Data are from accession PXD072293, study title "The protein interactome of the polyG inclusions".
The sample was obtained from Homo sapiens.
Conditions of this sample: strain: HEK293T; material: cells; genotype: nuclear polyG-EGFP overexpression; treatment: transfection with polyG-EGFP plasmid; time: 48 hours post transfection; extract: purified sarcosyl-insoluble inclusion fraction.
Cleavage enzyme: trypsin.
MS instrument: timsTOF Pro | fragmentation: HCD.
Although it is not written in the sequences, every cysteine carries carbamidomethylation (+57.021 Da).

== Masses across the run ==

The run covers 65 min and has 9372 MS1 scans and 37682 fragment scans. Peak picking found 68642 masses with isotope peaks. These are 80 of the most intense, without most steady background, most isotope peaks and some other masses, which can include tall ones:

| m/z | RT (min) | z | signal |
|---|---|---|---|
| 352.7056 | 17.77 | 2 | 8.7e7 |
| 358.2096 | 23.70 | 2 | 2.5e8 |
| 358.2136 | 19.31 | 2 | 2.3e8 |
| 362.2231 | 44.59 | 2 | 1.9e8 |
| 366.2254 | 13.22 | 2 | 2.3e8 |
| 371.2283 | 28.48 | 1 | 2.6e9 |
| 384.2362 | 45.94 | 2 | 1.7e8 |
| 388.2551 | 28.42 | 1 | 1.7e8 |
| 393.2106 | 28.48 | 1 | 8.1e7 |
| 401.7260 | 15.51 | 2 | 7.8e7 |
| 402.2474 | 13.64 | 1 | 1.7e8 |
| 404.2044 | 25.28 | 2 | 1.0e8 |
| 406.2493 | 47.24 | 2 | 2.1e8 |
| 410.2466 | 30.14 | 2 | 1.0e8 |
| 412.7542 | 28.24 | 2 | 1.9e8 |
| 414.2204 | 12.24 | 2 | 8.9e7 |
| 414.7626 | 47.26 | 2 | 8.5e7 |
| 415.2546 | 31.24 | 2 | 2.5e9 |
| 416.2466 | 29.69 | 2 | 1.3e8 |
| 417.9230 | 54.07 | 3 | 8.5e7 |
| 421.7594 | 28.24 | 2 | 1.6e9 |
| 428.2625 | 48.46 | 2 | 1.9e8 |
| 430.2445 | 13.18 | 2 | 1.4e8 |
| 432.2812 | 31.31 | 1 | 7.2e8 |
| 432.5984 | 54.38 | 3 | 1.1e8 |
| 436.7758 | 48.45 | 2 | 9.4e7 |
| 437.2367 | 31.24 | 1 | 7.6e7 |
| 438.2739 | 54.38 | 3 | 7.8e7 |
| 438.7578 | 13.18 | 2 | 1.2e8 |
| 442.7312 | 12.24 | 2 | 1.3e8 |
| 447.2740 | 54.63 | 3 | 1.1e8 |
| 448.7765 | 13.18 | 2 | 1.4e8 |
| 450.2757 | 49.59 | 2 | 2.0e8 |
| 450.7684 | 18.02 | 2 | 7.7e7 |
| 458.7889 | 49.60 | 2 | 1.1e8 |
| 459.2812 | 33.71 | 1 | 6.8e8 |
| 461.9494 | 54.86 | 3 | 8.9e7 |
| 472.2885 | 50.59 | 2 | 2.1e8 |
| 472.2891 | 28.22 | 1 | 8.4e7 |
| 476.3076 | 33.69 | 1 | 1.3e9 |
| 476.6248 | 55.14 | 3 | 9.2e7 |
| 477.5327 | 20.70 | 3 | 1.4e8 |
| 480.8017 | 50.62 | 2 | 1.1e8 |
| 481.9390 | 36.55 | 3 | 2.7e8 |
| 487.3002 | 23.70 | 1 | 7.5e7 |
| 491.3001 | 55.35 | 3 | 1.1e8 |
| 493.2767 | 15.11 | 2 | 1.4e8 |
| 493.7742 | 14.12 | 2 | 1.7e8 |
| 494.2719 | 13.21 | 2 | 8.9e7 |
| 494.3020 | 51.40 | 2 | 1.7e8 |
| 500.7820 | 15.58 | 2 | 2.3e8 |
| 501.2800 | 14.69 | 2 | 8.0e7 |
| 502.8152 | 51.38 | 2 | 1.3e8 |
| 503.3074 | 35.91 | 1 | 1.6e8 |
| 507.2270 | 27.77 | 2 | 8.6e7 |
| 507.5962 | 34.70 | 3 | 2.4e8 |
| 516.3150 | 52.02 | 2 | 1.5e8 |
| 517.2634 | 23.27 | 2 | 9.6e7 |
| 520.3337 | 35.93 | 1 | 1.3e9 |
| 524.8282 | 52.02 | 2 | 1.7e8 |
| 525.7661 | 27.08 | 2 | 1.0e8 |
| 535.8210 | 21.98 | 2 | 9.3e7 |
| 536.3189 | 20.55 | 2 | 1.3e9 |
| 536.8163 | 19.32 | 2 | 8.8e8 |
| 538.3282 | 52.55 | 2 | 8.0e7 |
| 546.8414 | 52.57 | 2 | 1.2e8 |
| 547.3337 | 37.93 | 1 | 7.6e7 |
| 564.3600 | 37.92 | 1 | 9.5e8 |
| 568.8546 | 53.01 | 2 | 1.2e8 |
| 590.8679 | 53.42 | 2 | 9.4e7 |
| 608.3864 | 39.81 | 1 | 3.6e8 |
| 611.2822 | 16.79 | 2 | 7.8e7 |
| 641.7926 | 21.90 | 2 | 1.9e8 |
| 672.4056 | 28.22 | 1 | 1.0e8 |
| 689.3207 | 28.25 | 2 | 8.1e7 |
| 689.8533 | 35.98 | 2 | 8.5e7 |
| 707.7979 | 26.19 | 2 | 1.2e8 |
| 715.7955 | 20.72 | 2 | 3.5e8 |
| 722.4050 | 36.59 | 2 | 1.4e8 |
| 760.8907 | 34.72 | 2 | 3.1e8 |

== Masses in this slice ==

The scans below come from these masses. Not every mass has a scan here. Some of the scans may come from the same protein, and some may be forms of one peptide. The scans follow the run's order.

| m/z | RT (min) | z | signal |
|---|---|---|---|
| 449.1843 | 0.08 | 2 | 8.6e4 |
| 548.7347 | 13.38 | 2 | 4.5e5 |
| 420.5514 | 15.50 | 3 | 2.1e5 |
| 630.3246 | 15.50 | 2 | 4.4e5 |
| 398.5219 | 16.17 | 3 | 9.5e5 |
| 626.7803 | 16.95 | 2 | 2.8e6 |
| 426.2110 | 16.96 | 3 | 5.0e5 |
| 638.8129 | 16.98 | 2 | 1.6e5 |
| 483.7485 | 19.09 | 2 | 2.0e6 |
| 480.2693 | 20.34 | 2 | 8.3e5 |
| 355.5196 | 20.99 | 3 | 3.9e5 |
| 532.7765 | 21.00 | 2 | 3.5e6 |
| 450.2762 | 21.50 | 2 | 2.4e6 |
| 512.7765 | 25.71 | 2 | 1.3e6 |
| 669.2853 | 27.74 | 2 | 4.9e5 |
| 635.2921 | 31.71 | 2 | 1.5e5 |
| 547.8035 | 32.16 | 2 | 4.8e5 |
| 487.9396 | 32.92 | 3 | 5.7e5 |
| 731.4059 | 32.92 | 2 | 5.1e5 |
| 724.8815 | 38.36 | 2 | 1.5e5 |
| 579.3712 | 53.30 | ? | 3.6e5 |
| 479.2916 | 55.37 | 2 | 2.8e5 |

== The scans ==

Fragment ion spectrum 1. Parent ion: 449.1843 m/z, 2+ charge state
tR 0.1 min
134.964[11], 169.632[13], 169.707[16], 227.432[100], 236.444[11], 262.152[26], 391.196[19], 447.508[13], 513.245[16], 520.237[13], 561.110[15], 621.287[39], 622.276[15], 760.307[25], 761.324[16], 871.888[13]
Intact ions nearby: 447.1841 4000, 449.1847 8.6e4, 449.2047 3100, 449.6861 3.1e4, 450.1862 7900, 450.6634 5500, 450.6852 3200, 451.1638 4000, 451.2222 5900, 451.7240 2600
Fragment annotation:
262.15  y2
391.20  y3
520.24  y4
621.29  y5
Peptide matches:
1) M[+15.9949]ETEESR	near certain, 99%

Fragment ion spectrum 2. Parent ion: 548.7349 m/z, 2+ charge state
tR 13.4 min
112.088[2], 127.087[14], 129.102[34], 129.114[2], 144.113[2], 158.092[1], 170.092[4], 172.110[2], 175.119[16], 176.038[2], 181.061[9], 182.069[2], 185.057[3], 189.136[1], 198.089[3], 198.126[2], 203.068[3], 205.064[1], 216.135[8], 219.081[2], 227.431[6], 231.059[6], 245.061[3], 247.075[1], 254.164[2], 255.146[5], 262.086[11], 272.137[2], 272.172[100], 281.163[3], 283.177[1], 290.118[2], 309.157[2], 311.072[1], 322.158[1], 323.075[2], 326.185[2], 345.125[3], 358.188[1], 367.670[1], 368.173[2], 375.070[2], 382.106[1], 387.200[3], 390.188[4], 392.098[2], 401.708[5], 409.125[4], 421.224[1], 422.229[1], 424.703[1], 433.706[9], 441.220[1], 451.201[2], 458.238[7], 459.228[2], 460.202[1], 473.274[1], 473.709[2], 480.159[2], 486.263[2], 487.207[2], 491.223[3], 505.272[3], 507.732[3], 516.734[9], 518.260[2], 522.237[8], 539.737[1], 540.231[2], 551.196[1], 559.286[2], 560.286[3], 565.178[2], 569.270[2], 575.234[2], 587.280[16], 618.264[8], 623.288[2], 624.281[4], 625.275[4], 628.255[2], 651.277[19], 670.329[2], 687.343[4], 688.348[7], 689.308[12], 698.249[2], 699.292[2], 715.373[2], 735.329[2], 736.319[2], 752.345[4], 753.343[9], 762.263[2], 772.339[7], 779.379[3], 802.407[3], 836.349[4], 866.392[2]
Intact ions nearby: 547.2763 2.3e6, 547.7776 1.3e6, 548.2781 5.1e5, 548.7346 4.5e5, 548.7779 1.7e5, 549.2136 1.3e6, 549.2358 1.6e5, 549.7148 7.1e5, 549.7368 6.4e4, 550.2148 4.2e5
Fragment annotation:
175.12  y1
451.20  y3
522.24  y4
651.28  y5
779.38  y6
390.19  y6 2+
866.39  y7
433.71  y7 2+
491.22  y8 2+
231.06  b2
575.23  b5
158.09  y1-NH3
387.20  y3-CH4SO
458.24  y4-CH4SO
587.28  y5-CH4SO
715.37  y6-CH4SO
358.19  y6-CH4SO 2+
802.41  y7-CH4SO
401.71  y7-CH4SO 2+
424.70  y7-H2O 2+
628.26  b6-H2O
203.07  a2
516.73  precursor-CH4SO 2+
539.74  precursor-H2O 2+
112.09  immonium R-NH3
129.11  immonium R
Peptide matches:
1) DDSKEAM[+15.9949]ER	near certain, 99%

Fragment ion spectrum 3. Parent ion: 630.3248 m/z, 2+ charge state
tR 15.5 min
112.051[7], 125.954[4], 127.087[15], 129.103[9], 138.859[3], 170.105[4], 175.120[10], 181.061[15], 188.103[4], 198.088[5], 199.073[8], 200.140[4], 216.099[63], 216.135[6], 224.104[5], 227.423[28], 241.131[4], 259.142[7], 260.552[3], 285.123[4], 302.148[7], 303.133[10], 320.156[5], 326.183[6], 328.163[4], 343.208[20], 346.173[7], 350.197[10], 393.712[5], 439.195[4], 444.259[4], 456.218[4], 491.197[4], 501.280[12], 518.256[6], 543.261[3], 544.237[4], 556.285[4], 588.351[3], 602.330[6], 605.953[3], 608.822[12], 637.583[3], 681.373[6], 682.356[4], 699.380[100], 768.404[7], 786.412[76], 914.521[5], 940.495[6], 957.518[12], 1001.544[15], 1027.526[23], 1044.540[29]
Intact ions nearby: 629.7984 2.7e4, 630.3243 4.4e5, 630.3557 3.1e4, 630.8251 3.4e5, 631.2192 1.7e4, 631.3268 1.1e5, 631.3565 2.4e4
Fragment annotation:
175.12  y1
343.21  y3
444.26  y4
501.28  y5
602.33  y6
699.38  y7
350.20  y7 2+
786.41  y8
393.71  y8 2+
957.52  y9
1044.54  y10
216.10  b2
303.13  b3
543.26  b11 2+
326.18  y3-NH3
681.37  y7-H2O
682.36  y7-NH3
768.40  y8-H2O
940.50  y9-NH3
1027.53  y10-NH3
198.09  b2-H2O
199.07  b2-NH3
285.12  b3-H2O
456.22  b4-H2O
544.24  b5-NH3
188.10  a2
241.13  SK[+43.0058]-H2O internal
259.14  SK[+43.0058] internal
328.16  SK[+43.0058]S-H2O internal
346.17  SK[+43.0058]S internal
Peptide matches:
1) SQSK[+43.0058]SPTGTPAR	very likely, 90%

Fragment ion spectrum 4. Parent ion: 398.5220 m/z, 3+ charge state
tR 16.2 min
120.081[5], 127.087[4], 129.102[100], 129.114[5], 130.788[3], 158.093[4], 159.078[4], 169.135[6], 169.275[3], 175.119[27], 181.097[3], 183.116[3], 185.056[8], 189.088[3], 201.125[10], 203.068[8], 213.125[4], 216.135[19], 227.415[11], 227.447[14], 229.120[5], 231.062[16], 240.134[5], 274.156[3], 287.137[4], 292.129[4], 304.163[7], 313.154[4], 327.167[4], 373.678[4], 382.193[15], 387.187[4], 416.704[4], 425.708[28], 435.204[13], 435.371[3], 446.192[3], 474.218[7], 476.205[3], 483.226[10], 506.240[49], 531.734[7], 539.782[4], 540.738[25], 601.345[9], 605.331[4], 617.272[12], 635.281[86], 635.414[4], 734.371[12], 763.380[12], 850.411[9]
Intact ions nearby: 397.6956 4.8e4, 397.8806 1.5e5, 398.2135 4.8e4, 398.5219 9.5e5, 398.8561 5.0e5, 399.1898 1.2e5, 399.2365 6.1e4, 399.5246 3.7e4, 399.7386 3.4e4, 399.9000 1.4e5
Fragment annotation:
175.12  y1
304.16  y2
435.20  y3
506.24  y4
635.28  y5
763.38  y6
382.19  y6 2+
850.41  y7
425.71  y7 2+
483.23  y8 2+
540.74  y9 2+
229.12  b2
158.09  y1-NH3
287.14  y2-NH3
617.27  y5-H2O
373.68  y6-NH3 2+
416.70  y7-H2O 2+
474.22  y8-H2O 2+
531.73  y9-H2O 2+
201.13  a2
185.06  DS-H2O internal
203.07  DS internal
216.14  SK internal
231.06  DD internal
446.19  DDSK internal
129.11  immonium R
Peptide matches:
1) IDDSKEAMER	near certain, 99%

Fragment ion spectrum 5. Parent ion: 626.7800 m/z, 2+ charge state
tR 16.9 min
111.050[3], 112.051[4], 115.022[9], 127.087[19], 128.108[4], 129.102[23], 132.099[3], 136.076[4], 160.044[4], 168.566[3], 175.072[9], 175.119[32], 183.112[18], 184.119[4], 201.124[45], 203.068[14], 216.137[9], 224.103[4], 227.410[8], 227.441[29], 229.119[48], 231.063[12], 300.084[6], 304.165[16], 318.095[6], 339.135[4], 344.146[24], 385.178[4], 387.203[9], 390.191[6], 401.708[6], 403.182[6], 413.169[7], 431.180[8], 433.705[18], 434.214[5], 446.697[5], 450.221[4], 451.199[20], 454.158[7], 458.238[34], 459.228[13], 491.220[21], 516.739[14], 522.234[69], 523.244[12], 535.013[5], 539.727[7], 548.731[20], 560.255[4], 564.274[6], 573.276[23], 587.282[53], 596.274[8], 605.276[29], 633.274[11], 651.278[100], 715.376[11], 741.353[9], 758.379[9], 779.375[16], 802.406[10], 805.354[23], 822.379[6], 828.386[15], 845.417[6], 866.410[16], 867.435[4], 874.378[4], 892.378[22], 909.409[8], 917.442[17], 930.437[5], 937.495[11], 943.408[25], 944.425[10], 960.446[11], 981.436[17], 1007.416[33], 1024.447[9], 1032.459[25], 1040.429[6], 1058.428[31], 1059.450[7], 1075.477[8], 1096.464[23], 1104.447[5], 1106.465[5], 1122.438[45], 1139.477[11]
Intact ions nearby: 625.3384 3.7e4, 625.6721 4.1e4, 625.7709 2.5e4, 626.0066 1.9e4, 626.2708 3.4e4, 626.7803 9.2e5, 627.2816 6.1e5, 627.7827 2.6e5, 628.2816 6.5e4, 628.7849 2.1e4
Relative to scan 4, the neutral mass is about 59.00 Da heavier. Recurring here: scan 4's b2, y1 and y2. Moved by the same mass: that scan's y6 to 822.38, y7 to 909.41.
Fragment annotation:
175.12  y1
304.17  y2
451.20  y3
522.23  y4
651.28  y5
822.38  y6
909.41  y7
1024.45  y8
1139.48  y9
229.12  b2
344.15  b3
431.18  b4
539.73  b9 2+
458.24  y4-CH4SO
587.28  y5-CH4SO
633.27  y5-H2O
758.38  y6-CH4SO
805.35  y6-NH3
403.18  y6-NH3 2+
845.42  y7-CH4SO
892.38  y7-NH3
446.70  y7-NH3 2+
960.45  y8-CH4SO
1007.42  y8-NH3
1122.44  y9-NH3
413.17  b4-H2O
201.12  a2
175.07  DS-CO internal
203.07  DS internal
231.06  DD internal
300.08  DDS-H2O internal
318.10  DDS internal
Peptide matches:
1) IDDSK[+43.0058]EAM[+15.9949]ER	likely, 80%
2) [+43.0058]-IDDSKEAM[+15.9949]ER	long shot, 10%
Positional isomers that this scan does not fully resolve.

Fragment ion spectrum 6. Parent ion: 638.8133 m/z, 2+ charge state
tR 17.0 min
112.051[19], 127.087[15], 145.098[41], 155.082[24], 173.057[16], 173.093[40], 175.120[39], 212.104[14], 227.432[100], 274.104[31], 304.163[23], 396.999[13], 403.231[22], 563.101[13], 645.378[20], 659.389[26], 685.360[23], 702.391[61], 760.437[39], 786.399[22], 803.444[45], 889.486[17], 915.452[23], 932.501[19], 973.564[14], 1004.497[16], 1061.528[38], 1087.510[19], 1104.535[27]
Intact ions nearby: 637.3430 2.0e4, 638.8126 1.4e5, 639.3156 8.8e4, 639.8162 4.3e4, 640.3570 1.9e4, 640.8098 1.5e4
Fragment annotation:
175.12  y1
304.16  y2
403.23  y3
645.38  y5
702.39  y6
803.44  y7
1104.54  y10
173.09  b2
685.36  y6-NH3
915.45  y8-NH3
1087.51  y10-NH3
155.08  b2-H2O
212.10  b3-H2O
145.10  a2
173.06  GD internal
274.10  TGD internal
Peptide matches:
1) ATGDETGAK[+43.0058]VER	very likely, 90%

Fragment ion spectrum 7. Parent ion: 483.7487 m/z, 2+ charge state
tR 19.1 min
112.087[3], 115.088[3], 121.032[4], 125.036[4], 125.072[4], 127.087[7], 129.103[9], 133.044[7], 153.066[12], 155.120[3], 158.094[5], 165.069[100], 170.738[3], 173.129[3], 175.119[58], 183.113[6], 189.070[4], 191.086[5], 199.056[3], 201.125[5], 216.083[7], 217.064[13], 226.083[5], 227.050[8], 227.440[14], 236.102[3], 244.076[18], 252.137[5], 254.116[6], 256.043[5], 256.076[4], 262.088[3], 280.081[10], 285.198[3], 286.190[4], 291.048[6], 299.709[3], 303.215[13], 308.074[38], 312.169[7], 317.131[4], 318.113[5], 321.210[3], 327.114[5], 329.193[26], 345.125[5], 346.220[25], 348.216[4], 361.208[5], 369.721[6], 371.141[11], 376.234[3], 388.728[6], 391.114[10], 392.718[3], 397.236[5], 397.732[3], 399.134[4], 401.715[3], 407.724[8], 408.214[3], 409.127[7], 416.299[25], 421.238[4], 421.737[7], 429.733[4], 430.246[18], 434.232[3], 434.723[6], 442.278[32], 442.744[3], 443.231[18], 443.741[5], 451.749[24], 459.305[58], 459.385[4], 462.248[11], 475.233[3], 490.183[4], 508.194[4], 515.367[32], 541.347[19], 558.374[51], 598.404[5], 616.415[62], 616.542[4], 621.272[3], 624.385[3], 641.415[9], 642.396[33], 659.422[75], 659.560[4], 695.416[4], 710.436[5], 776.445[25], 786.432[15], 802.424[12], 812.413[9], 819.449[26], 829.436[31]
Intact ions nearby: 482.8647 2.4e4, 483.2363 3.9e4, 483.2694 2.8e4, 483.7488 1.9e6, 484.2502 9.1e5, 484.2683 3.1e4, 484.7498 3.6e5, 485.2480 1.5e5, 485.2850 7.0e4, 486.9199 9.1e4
Fragment annotation:
175.12  y1
346.22  y2
459.31  y3
558.37  y4
659.42  y5
819.45  y6
308.07  b2
508.19  b4
621.27  b5
158.09  y1-NH3
329.19  y2-NH3
442.28  y3-NH3
541.35  y4-NH3
641.42  y5-H2O
642.40  y5-NH3
321.21  y5-H2O 2+
802.42  y6-NH3
401.72  y6-NH3 2+
244.08  b2-CH4SO
345.13  b3-CH4SO
391.11  b3-H2O
490.18  b4-H2O
280.08  a2
451.75  precursor-CH4SO 2+
475.23  precursor-NH3 2+
173.13  TV-CO internal
183.11  TV-H2O internal
201.13  TV internal
262.09  CT internal
112.09  immonium R-NH3
133.04  immonium C(cam)
Peptide matches:
1) M[+15.9949]CTVIK[+43.0058]R	very likely, 90%

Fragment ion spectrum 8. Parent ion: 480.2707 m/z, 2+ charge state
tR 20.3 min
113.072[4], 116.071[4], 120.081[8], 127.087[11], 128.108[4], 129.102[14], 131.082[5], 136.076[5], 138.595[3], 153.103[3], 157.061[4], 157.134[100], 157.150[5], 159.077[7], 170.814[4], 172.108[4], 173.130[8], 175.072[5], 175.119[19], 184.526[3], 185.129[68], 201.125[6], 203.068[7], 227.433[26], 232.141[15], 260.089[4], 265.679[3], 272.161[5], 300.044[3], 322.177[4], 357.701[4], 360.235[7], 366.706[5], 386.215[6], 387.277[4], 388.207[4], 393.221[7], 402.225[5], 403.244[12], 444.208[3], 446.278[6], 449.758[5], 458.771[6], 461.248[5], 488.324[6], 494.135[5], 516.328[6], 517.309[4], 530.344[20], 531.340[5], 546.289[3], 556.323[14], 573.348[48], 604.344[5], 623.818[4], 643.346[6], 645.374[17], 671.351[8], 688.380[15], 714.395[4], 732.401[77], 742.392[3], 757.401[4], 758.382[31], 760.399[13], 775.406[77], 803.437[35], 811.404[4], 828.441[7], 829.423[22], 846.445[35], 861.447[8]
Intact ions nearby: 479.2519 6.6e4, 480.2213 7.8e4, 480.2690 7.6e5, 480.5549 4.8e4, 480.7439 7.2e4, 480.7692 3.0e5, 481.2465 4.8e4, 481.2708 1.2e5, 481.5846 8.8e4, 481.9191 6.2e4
Fragment annotation:
175.12  y1
232.14  y2
403.24  y3
516.33  y4
573.35  y5
688.38  y6
775.41  y7
388.21  y7 2+
846.45  y8
185.13  b2
272.16  b3
444.21  b5
386.22  y3-NH3
556.32  y5-NH3
671.35  y6-NH3
757.40  y7-H2O
758.38  y7-NH3
828.44  y8-H2O
829.42  y8-NH3
157.13  a2
131.08  AS-CO internal
159.08  AS internal
175.07  SD-CO internal
203.07  SD internal
260.09  SDG internal
Peptide matches:
1) IASDGLK[+43.0058]GR	very likely, 90%

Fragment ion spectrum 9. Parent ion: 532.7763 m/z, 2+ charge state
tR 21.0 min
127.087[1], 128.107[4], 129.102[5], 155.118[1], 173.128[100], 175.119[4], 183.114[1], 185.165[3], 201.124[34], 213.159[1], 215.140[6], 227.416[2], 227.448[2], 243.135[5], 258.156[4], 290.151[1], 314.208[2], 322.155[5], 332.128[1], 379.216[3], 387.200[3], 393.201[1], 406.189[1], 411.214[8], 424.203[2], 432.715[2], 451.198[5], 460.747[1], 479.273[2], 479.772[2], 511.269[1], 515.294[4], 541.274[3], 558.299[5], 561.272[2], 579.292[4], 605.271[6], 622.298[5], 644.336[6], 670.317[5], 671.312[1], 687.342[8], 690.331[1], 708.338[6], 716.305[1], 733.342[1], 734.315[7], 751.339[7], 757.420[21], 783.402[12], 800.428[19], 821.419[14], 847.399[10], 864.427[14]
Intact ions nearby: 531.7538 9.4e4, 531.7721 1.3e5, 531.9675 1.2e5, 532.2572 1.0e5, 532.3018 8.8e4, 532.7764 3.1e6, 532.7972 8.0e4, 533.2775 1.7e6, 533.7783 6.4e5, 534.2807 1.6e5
Fragment annotation:
175.12  y1
322.16  y2
451.20  y3
622.30  y4
751.34  y5
864.43  y6
432.72  y6 2+
201.12  b2
314.21  b3
258.16  y2-CH4SO
387.20  y3-CH4SO
558.30  y4-CH4SO
605.27  y4-NH3
687.34  y5-CH4SO
734.32  y5-NH3
800.43  y6-CH4SO
847.40  y6-NH3
424.20  y6-NH3 2+
183.11  b2-H2O
173.13  a2
185.17  VL-CO internal
213.16  VL internal
215.14  LE-CO internal
243.14  LE internal
Peptide matches:
1) TVLEK[+43.0058]EM[+15.9949]R	very likely, 85%
2) something unlisted	long shot, 15%

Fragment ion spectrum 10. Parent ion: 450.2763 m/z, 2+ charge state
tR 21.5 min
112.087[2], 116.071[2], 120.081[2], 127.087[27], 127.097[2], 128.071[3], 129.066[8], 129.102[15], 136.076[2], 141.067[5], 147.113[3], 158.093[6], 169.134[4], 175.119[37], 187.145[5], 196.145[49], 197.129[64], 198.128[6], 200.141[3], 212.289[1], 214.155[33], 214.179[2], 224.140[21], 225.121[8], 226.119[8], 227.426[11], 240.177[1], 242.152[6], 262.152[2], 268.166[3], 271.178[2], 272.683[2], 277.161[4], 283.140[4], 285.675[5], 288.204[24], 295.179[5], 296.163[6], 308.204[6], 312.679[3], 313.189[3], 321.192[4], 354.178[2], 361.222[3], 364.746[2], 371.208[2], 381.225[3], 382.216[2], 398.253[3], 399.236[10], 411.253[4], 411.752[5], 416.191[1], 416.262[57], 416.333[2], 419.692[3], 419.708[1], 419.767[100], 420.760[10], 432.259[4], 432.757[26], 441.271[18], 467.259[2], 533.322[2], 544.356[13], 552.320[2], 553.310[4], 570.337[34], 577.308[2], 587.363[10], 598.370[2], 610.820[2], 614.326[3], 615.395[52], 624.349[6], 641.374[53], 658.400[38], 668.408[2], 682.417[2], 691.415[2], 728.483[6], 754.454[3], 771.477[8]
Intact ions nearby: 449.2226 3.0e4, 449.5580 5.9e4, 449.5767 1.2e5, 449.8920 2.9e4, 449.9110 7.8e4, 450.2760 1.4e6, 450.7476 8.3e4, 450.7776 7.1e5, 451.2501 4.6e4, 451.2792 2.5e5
Fragment annotation:
175.12  y1
288.20  y2
416.26  y3
587.36  y4
658.40  y5
771.48  y6
242.15  b2
313.19  b3
158.09  y1-NH3
271.18  y2-NH3
398.25  y3-H2O
399.24  y3-NH3
570.34  y4-NH3
285.68  y4-NH3 2+
641.37  y5-NH3
321.19  y5-NH3 2+
754.45  y6-NH3
224.14  b2-H2O
225.12  b2-NH3
295.18  b3-H2O
296.16  b3-NH3
467.26  b4-NH3
214.16  a2
441.27  precursor-H2O 2+
112.09  immonium R-NH3
Peptide matches:
1) QLAK[+43.0058]QIR	very likely, 90%

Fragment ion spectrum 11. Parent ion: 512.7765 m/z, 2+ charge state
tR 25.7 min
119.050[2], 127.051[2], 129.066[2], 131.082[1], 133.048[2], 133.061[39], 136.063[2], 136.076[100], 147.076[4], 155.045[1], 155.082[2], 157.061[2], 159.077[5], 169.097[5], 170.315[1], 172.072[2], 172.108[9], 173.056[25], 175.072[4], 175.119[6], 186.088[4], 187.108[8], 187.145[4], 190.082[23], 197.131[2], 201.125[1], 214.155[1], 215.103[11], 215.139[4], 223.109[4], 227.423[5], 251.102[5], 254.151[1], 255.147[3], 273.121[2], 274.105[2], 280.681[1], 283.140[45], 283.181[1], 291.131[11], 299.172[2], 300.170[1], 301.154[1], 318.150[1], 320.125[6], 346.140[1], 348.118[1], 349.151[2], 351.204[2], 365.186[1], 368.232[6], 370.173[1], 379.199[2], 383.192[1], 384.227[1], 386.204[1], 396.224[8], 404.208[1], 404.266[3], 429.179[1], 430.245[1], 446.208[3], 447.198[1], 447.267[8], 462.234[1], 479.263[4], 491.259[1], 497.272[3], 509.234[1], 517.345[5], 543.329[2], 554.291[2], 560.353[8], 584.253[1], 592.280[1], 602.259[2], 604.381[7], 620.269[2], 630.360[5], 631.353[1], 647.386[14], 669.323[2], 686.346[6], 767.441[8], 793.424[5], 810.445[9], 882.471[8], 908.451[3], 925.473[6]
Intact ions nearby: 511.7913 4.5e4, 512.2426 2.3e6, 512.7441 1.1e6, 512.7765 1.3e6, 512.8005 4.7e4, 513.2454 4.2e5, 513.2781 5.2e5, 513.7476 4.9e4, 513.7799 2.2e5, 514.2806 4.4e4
Fragment annotation:
175.12  y1
447.27  y3
560.35  y4
280.68  y4 2+
647.39  y5
810.45  y6
925.47  y7
215.10  b2
430.25  y3-NH3
543.33  y4-NH3
630.36  y5-NH3
793.42  y6-NH3
908.45  y7-NH3
187.11  a2
136.08  immonium Y
Peptide matches:
1) VDYSITK[+43.0058]R	very likely, 90%

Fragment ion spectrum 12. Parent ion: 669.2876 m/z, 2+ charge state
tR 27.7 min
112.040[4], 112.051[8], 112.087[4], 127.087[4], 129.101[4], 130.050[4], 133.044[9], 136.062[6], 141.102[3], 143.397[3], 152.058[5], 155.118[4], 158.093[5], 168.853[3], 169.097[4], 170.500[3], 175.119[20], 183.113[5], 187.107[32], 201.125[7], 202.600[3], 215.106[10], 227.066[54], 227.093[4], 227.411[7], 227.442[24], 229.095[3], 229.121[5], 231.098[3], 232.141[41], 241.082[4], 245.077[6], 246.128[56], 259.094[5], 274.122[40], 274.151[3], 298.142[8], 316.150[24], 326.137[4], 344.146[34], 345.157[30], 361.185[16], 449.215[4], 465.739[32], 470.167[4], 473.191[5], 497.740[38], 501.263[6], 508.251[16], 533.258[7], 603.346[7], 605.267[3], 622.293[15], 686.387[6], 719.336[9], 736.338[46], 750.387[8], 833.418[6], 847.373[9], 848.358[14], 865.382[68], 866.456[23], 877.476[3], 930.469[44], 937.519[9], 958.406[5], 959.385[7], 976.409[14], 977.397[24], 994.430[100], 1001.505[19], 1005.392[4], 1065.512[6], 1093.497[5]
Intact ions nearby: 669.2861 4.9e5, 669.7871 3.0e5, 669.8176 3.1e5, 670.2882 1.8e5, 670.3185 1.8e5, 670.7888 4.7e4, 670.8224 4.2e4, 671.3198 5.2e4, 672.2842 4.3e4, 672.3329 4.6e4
Fragment annotation:
175.12  y1
232.14  y2
361.19  y3
508.25  y4
622.29  y5
736.34  y6
865.38  y7
994.43  y8
1093.50  y9
130.05  b1
245.08  b2
344.15  b3
473.19  b4
977.40  b8
158.09  y1-NH3
605.27  y5-NH3
847.37  y7-H2O
848.36  y7-NH3
976.41  y8-H2O
227.07  b2-H2O
326.14  b3-H2O
959.39  b8-H2O
316.15  a3
201.13  VE-CO internal
229.10  NN internal
229.12  VE internal
231.10  EE-CO internal
241.08  EE-H2O internal
259.09  EE internal
112.09  immonium R-NH3
Peptide matches:
1) [+42.0106]-SDVEENNFEGR	near certain, 99%

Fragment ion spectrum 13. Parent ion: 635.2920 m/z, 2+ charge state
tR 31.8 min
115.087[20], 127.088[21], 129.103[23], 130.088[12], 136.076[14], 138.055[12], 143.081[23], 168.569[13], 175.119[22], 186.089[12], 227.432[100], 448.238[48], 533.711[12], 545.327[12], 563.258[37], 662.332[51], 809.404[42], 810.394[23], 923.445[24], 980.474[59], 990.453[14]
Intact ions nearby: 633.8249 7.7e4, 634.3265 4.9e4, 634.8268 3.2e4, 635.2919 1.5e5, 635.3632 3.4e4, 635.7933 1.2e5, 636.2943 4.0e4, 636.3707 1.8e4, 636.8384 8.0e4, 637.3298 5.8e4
Fragment annotation:
175.12  y1
448.24  y3
563.26  y4
662.33  y5
809.40  y6
923.45  y7
980.47  y8
143.08  b2
115.09  a2
Peptide matches:
1) AAM[+15.9949]GNFVDLCR	near certain, 99%

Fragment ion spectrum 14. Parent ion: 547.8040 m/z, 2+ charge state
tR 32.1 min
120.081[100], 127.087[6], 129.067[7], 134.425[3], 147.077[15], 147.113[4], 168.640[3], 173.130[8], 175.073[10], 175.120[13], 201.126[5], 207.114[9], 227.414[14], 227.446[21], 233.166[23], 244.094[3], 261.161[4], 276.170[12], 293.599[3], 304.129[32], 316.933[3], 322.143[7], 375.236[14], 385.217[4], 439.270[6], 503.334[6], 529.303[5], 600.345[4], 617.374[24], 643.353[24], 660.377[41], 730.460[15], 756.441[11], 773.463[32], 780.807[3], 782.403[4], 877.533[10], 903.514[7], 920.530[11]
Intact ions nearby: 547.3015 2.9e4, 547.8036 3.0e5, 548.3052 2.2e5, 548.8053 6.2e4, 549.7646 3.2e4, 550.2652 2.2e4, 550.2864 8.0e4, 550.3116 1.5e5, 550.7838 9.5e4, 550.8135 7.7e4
Fragment annotation:
175.12  y1
276.17  y2
375.24  y3
660.38  y5
773.46  y6
920.53  y7
175.07  b2
322.14  b3
529.30  y4-NH3
643.35  y5-NH3
756.44  y6-NH3
903.51  y7-NH3
304.13  b3-H2O
147.08  a2
173.13  VT-CO internal
201.13  VT internal
233.17  FI-CO internal
261.16  FI internal
120.08  immonium F
Peptide matches:
1) SSFINK[+43.0058]VTR	likely, 70%
2) something unlisted	long shot, 30%

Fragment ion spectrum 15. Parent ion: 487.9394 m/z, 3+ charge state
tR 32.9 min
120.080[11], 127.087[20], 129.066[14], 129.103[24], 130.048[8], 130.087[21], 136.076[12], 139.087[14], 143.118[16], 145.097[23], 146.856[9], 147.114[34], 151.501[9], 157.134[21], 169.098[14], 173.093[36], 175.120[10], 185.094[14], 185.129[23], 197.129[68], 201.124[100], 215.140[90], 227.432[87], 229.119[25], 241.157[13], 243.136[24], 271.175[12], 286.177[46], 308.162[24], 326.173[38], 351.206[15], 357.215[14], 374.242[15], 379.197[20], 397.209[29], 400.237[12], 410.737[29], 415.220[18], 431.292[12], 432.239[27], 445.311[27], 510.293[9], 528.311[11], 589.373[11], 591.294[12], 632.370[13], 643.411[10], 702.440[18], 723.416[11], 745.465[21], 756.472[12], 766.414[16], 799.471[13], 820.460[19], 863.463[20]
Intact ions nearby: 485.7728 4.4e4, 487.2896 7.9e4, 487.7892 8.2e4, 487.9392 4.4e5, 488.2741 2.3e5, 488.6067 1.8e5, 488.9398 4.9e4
Fragment annotation:
147.11  y1
431.29  y3
766.41  y6
863.46  y7
432.24  y7 2+
243.14  b2
415.22  b4
528.31  b5
129.10  y1-H2O
130.09  y1-NH3
799.47  y7-CH4SO
400.24  y7-CH4SO 2+
326.17  b3-H2O
397.21  b4-H2O
510.29  b5-H2O
215.14  a2
286.18  ITA internal
357.22  TALA internal
Peptide matches:
1) EITALAPSTM[+15.9949]K[+43.0058]IK	very likely, 90%

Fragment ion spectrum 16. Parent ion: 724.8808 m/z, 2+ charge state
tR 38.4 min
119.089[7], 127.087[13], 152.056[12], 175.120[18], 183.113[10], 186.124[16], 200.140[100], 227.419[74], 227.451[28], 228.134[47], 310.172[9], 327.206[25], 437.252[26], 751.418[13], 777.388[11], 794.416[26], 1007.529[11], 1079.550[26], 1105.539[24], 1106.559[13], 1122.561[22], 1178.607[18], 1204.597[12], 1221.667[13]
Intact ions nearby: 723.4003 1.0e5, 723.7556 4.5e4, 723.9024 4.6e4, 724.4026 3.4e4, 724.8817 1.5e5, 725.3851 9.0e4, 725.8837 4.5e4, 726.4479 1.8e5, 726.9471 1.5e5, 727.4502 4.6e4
Fragment annotation:
175.12  y1
437.25  y3
794.42  y6
1007.53  y8
1122.56  y9
228.13  b2
327.21  b3
777.39  y6-NH3
1105.54  y9-NH3
1204.60  y10-NH3
310.17  b3-NH3
200.14  a2
Peptide matches:
1) NLVDNVAK[+43.0058]DYVR	likely, 80%
2) something unlisted	long shot, 20%

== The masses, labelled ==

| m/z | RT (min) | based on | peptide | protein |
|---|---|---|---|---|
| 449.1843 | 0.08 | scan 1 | M[+15.9949]ETEESR | GTPBP4 |
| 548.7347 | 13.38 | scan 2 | DDSKEAM[+15.9949]ER | TRA2A |
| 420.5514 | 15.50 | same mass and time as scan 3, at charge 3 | SQSK[+43.0058]SPTGTPAR | TRA2A |
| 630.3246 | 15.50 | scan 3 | SQSK[+43.0058]SPTGTPAR | TRA2A |
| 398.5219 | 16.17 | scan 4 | IDDSKEAMER | TRA2A |
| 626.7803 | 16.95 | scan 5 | IDDSK[+43.0058]EAM[+15.9949]ER (site uncertain) | TRA2A |
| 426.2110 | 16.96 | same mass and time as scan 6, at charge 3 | ATGDETGAK[+43.0058]VER | RPS3A |
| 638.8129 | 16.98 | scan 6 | ATGDETGAK[+43.0058]VER | RPS3A |
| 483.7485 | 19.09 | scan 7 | M[+15.9949]CTVIK[+43.0058]R | GTPBP4 |
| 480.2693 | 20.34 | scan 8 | IASDGLK[+43.0058]GR | RPS3A |
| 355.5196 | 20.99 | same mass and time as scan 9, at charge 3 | TVLEK[+43.0058]EM[+15.9949]R | GTPBP4 |
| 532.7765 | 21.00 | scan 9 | TVLEK[+43.0058]EM[+15.9949]R | GTPBP4 |
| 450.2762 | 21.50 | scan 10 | QLAK[+43.0058]QIR | GTPBP4 (or a close relative) |
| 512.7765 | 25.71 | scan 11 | VDYSITK[+43.0058]R | TRA2A |
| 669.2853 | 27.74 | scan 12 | [+42.0106]-SDVEENNFEGR | TRA2A |
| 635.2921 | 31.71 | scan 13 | AAM[+15.9949]GNFVDLCR | TRMT2A |
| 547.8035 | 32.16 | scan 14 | SSFINK[+43.0058]VTR (uncertain) | GTPBP4, if the peptide is right |
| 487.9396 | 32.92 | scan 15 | EITALAPSTM[+15.9949]K[+43.0058]IK | ACTG1 (or a close relative) |
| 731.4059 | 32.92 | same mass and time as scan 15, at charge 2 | EITALAPSTM[+15.9949]K[+43.0058]IK | ACTG1 (or a close relative) |
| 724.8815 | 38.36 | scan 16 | NLVDNVAK[+43.0058]DYVR (uncertain) | GTPBP4, if the peptide is right |
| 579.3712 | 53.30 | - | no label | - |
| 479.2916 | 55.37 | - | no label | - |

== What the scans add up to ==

- Scans 1, 7, 9 and 10: 4 peptides of GTP-binding protein 4 (GTPBP4, Q9BZE4). These scans cover residues 137-143, 388-394, 482-488 and 518-525 of its 634 residues. 1 of the peptides could also come from a close relative. Scans 14 and 16 may belong here too.
- Scans 2, 3, 4, 5, 11 and 12: 5 peptides of Transformer-2 protein homolog alpha (TRA2A, Q13595). These scans cover residues 2-12, 16-27, 170-179 and 192-199 of its 282 residues.
- Scans 6 and 8: 2 peptides of Small ribosomal subunit protein eS1 (RPS3A, P61247). These scans cover residues 57-65 and 241-252 of its 264 residues.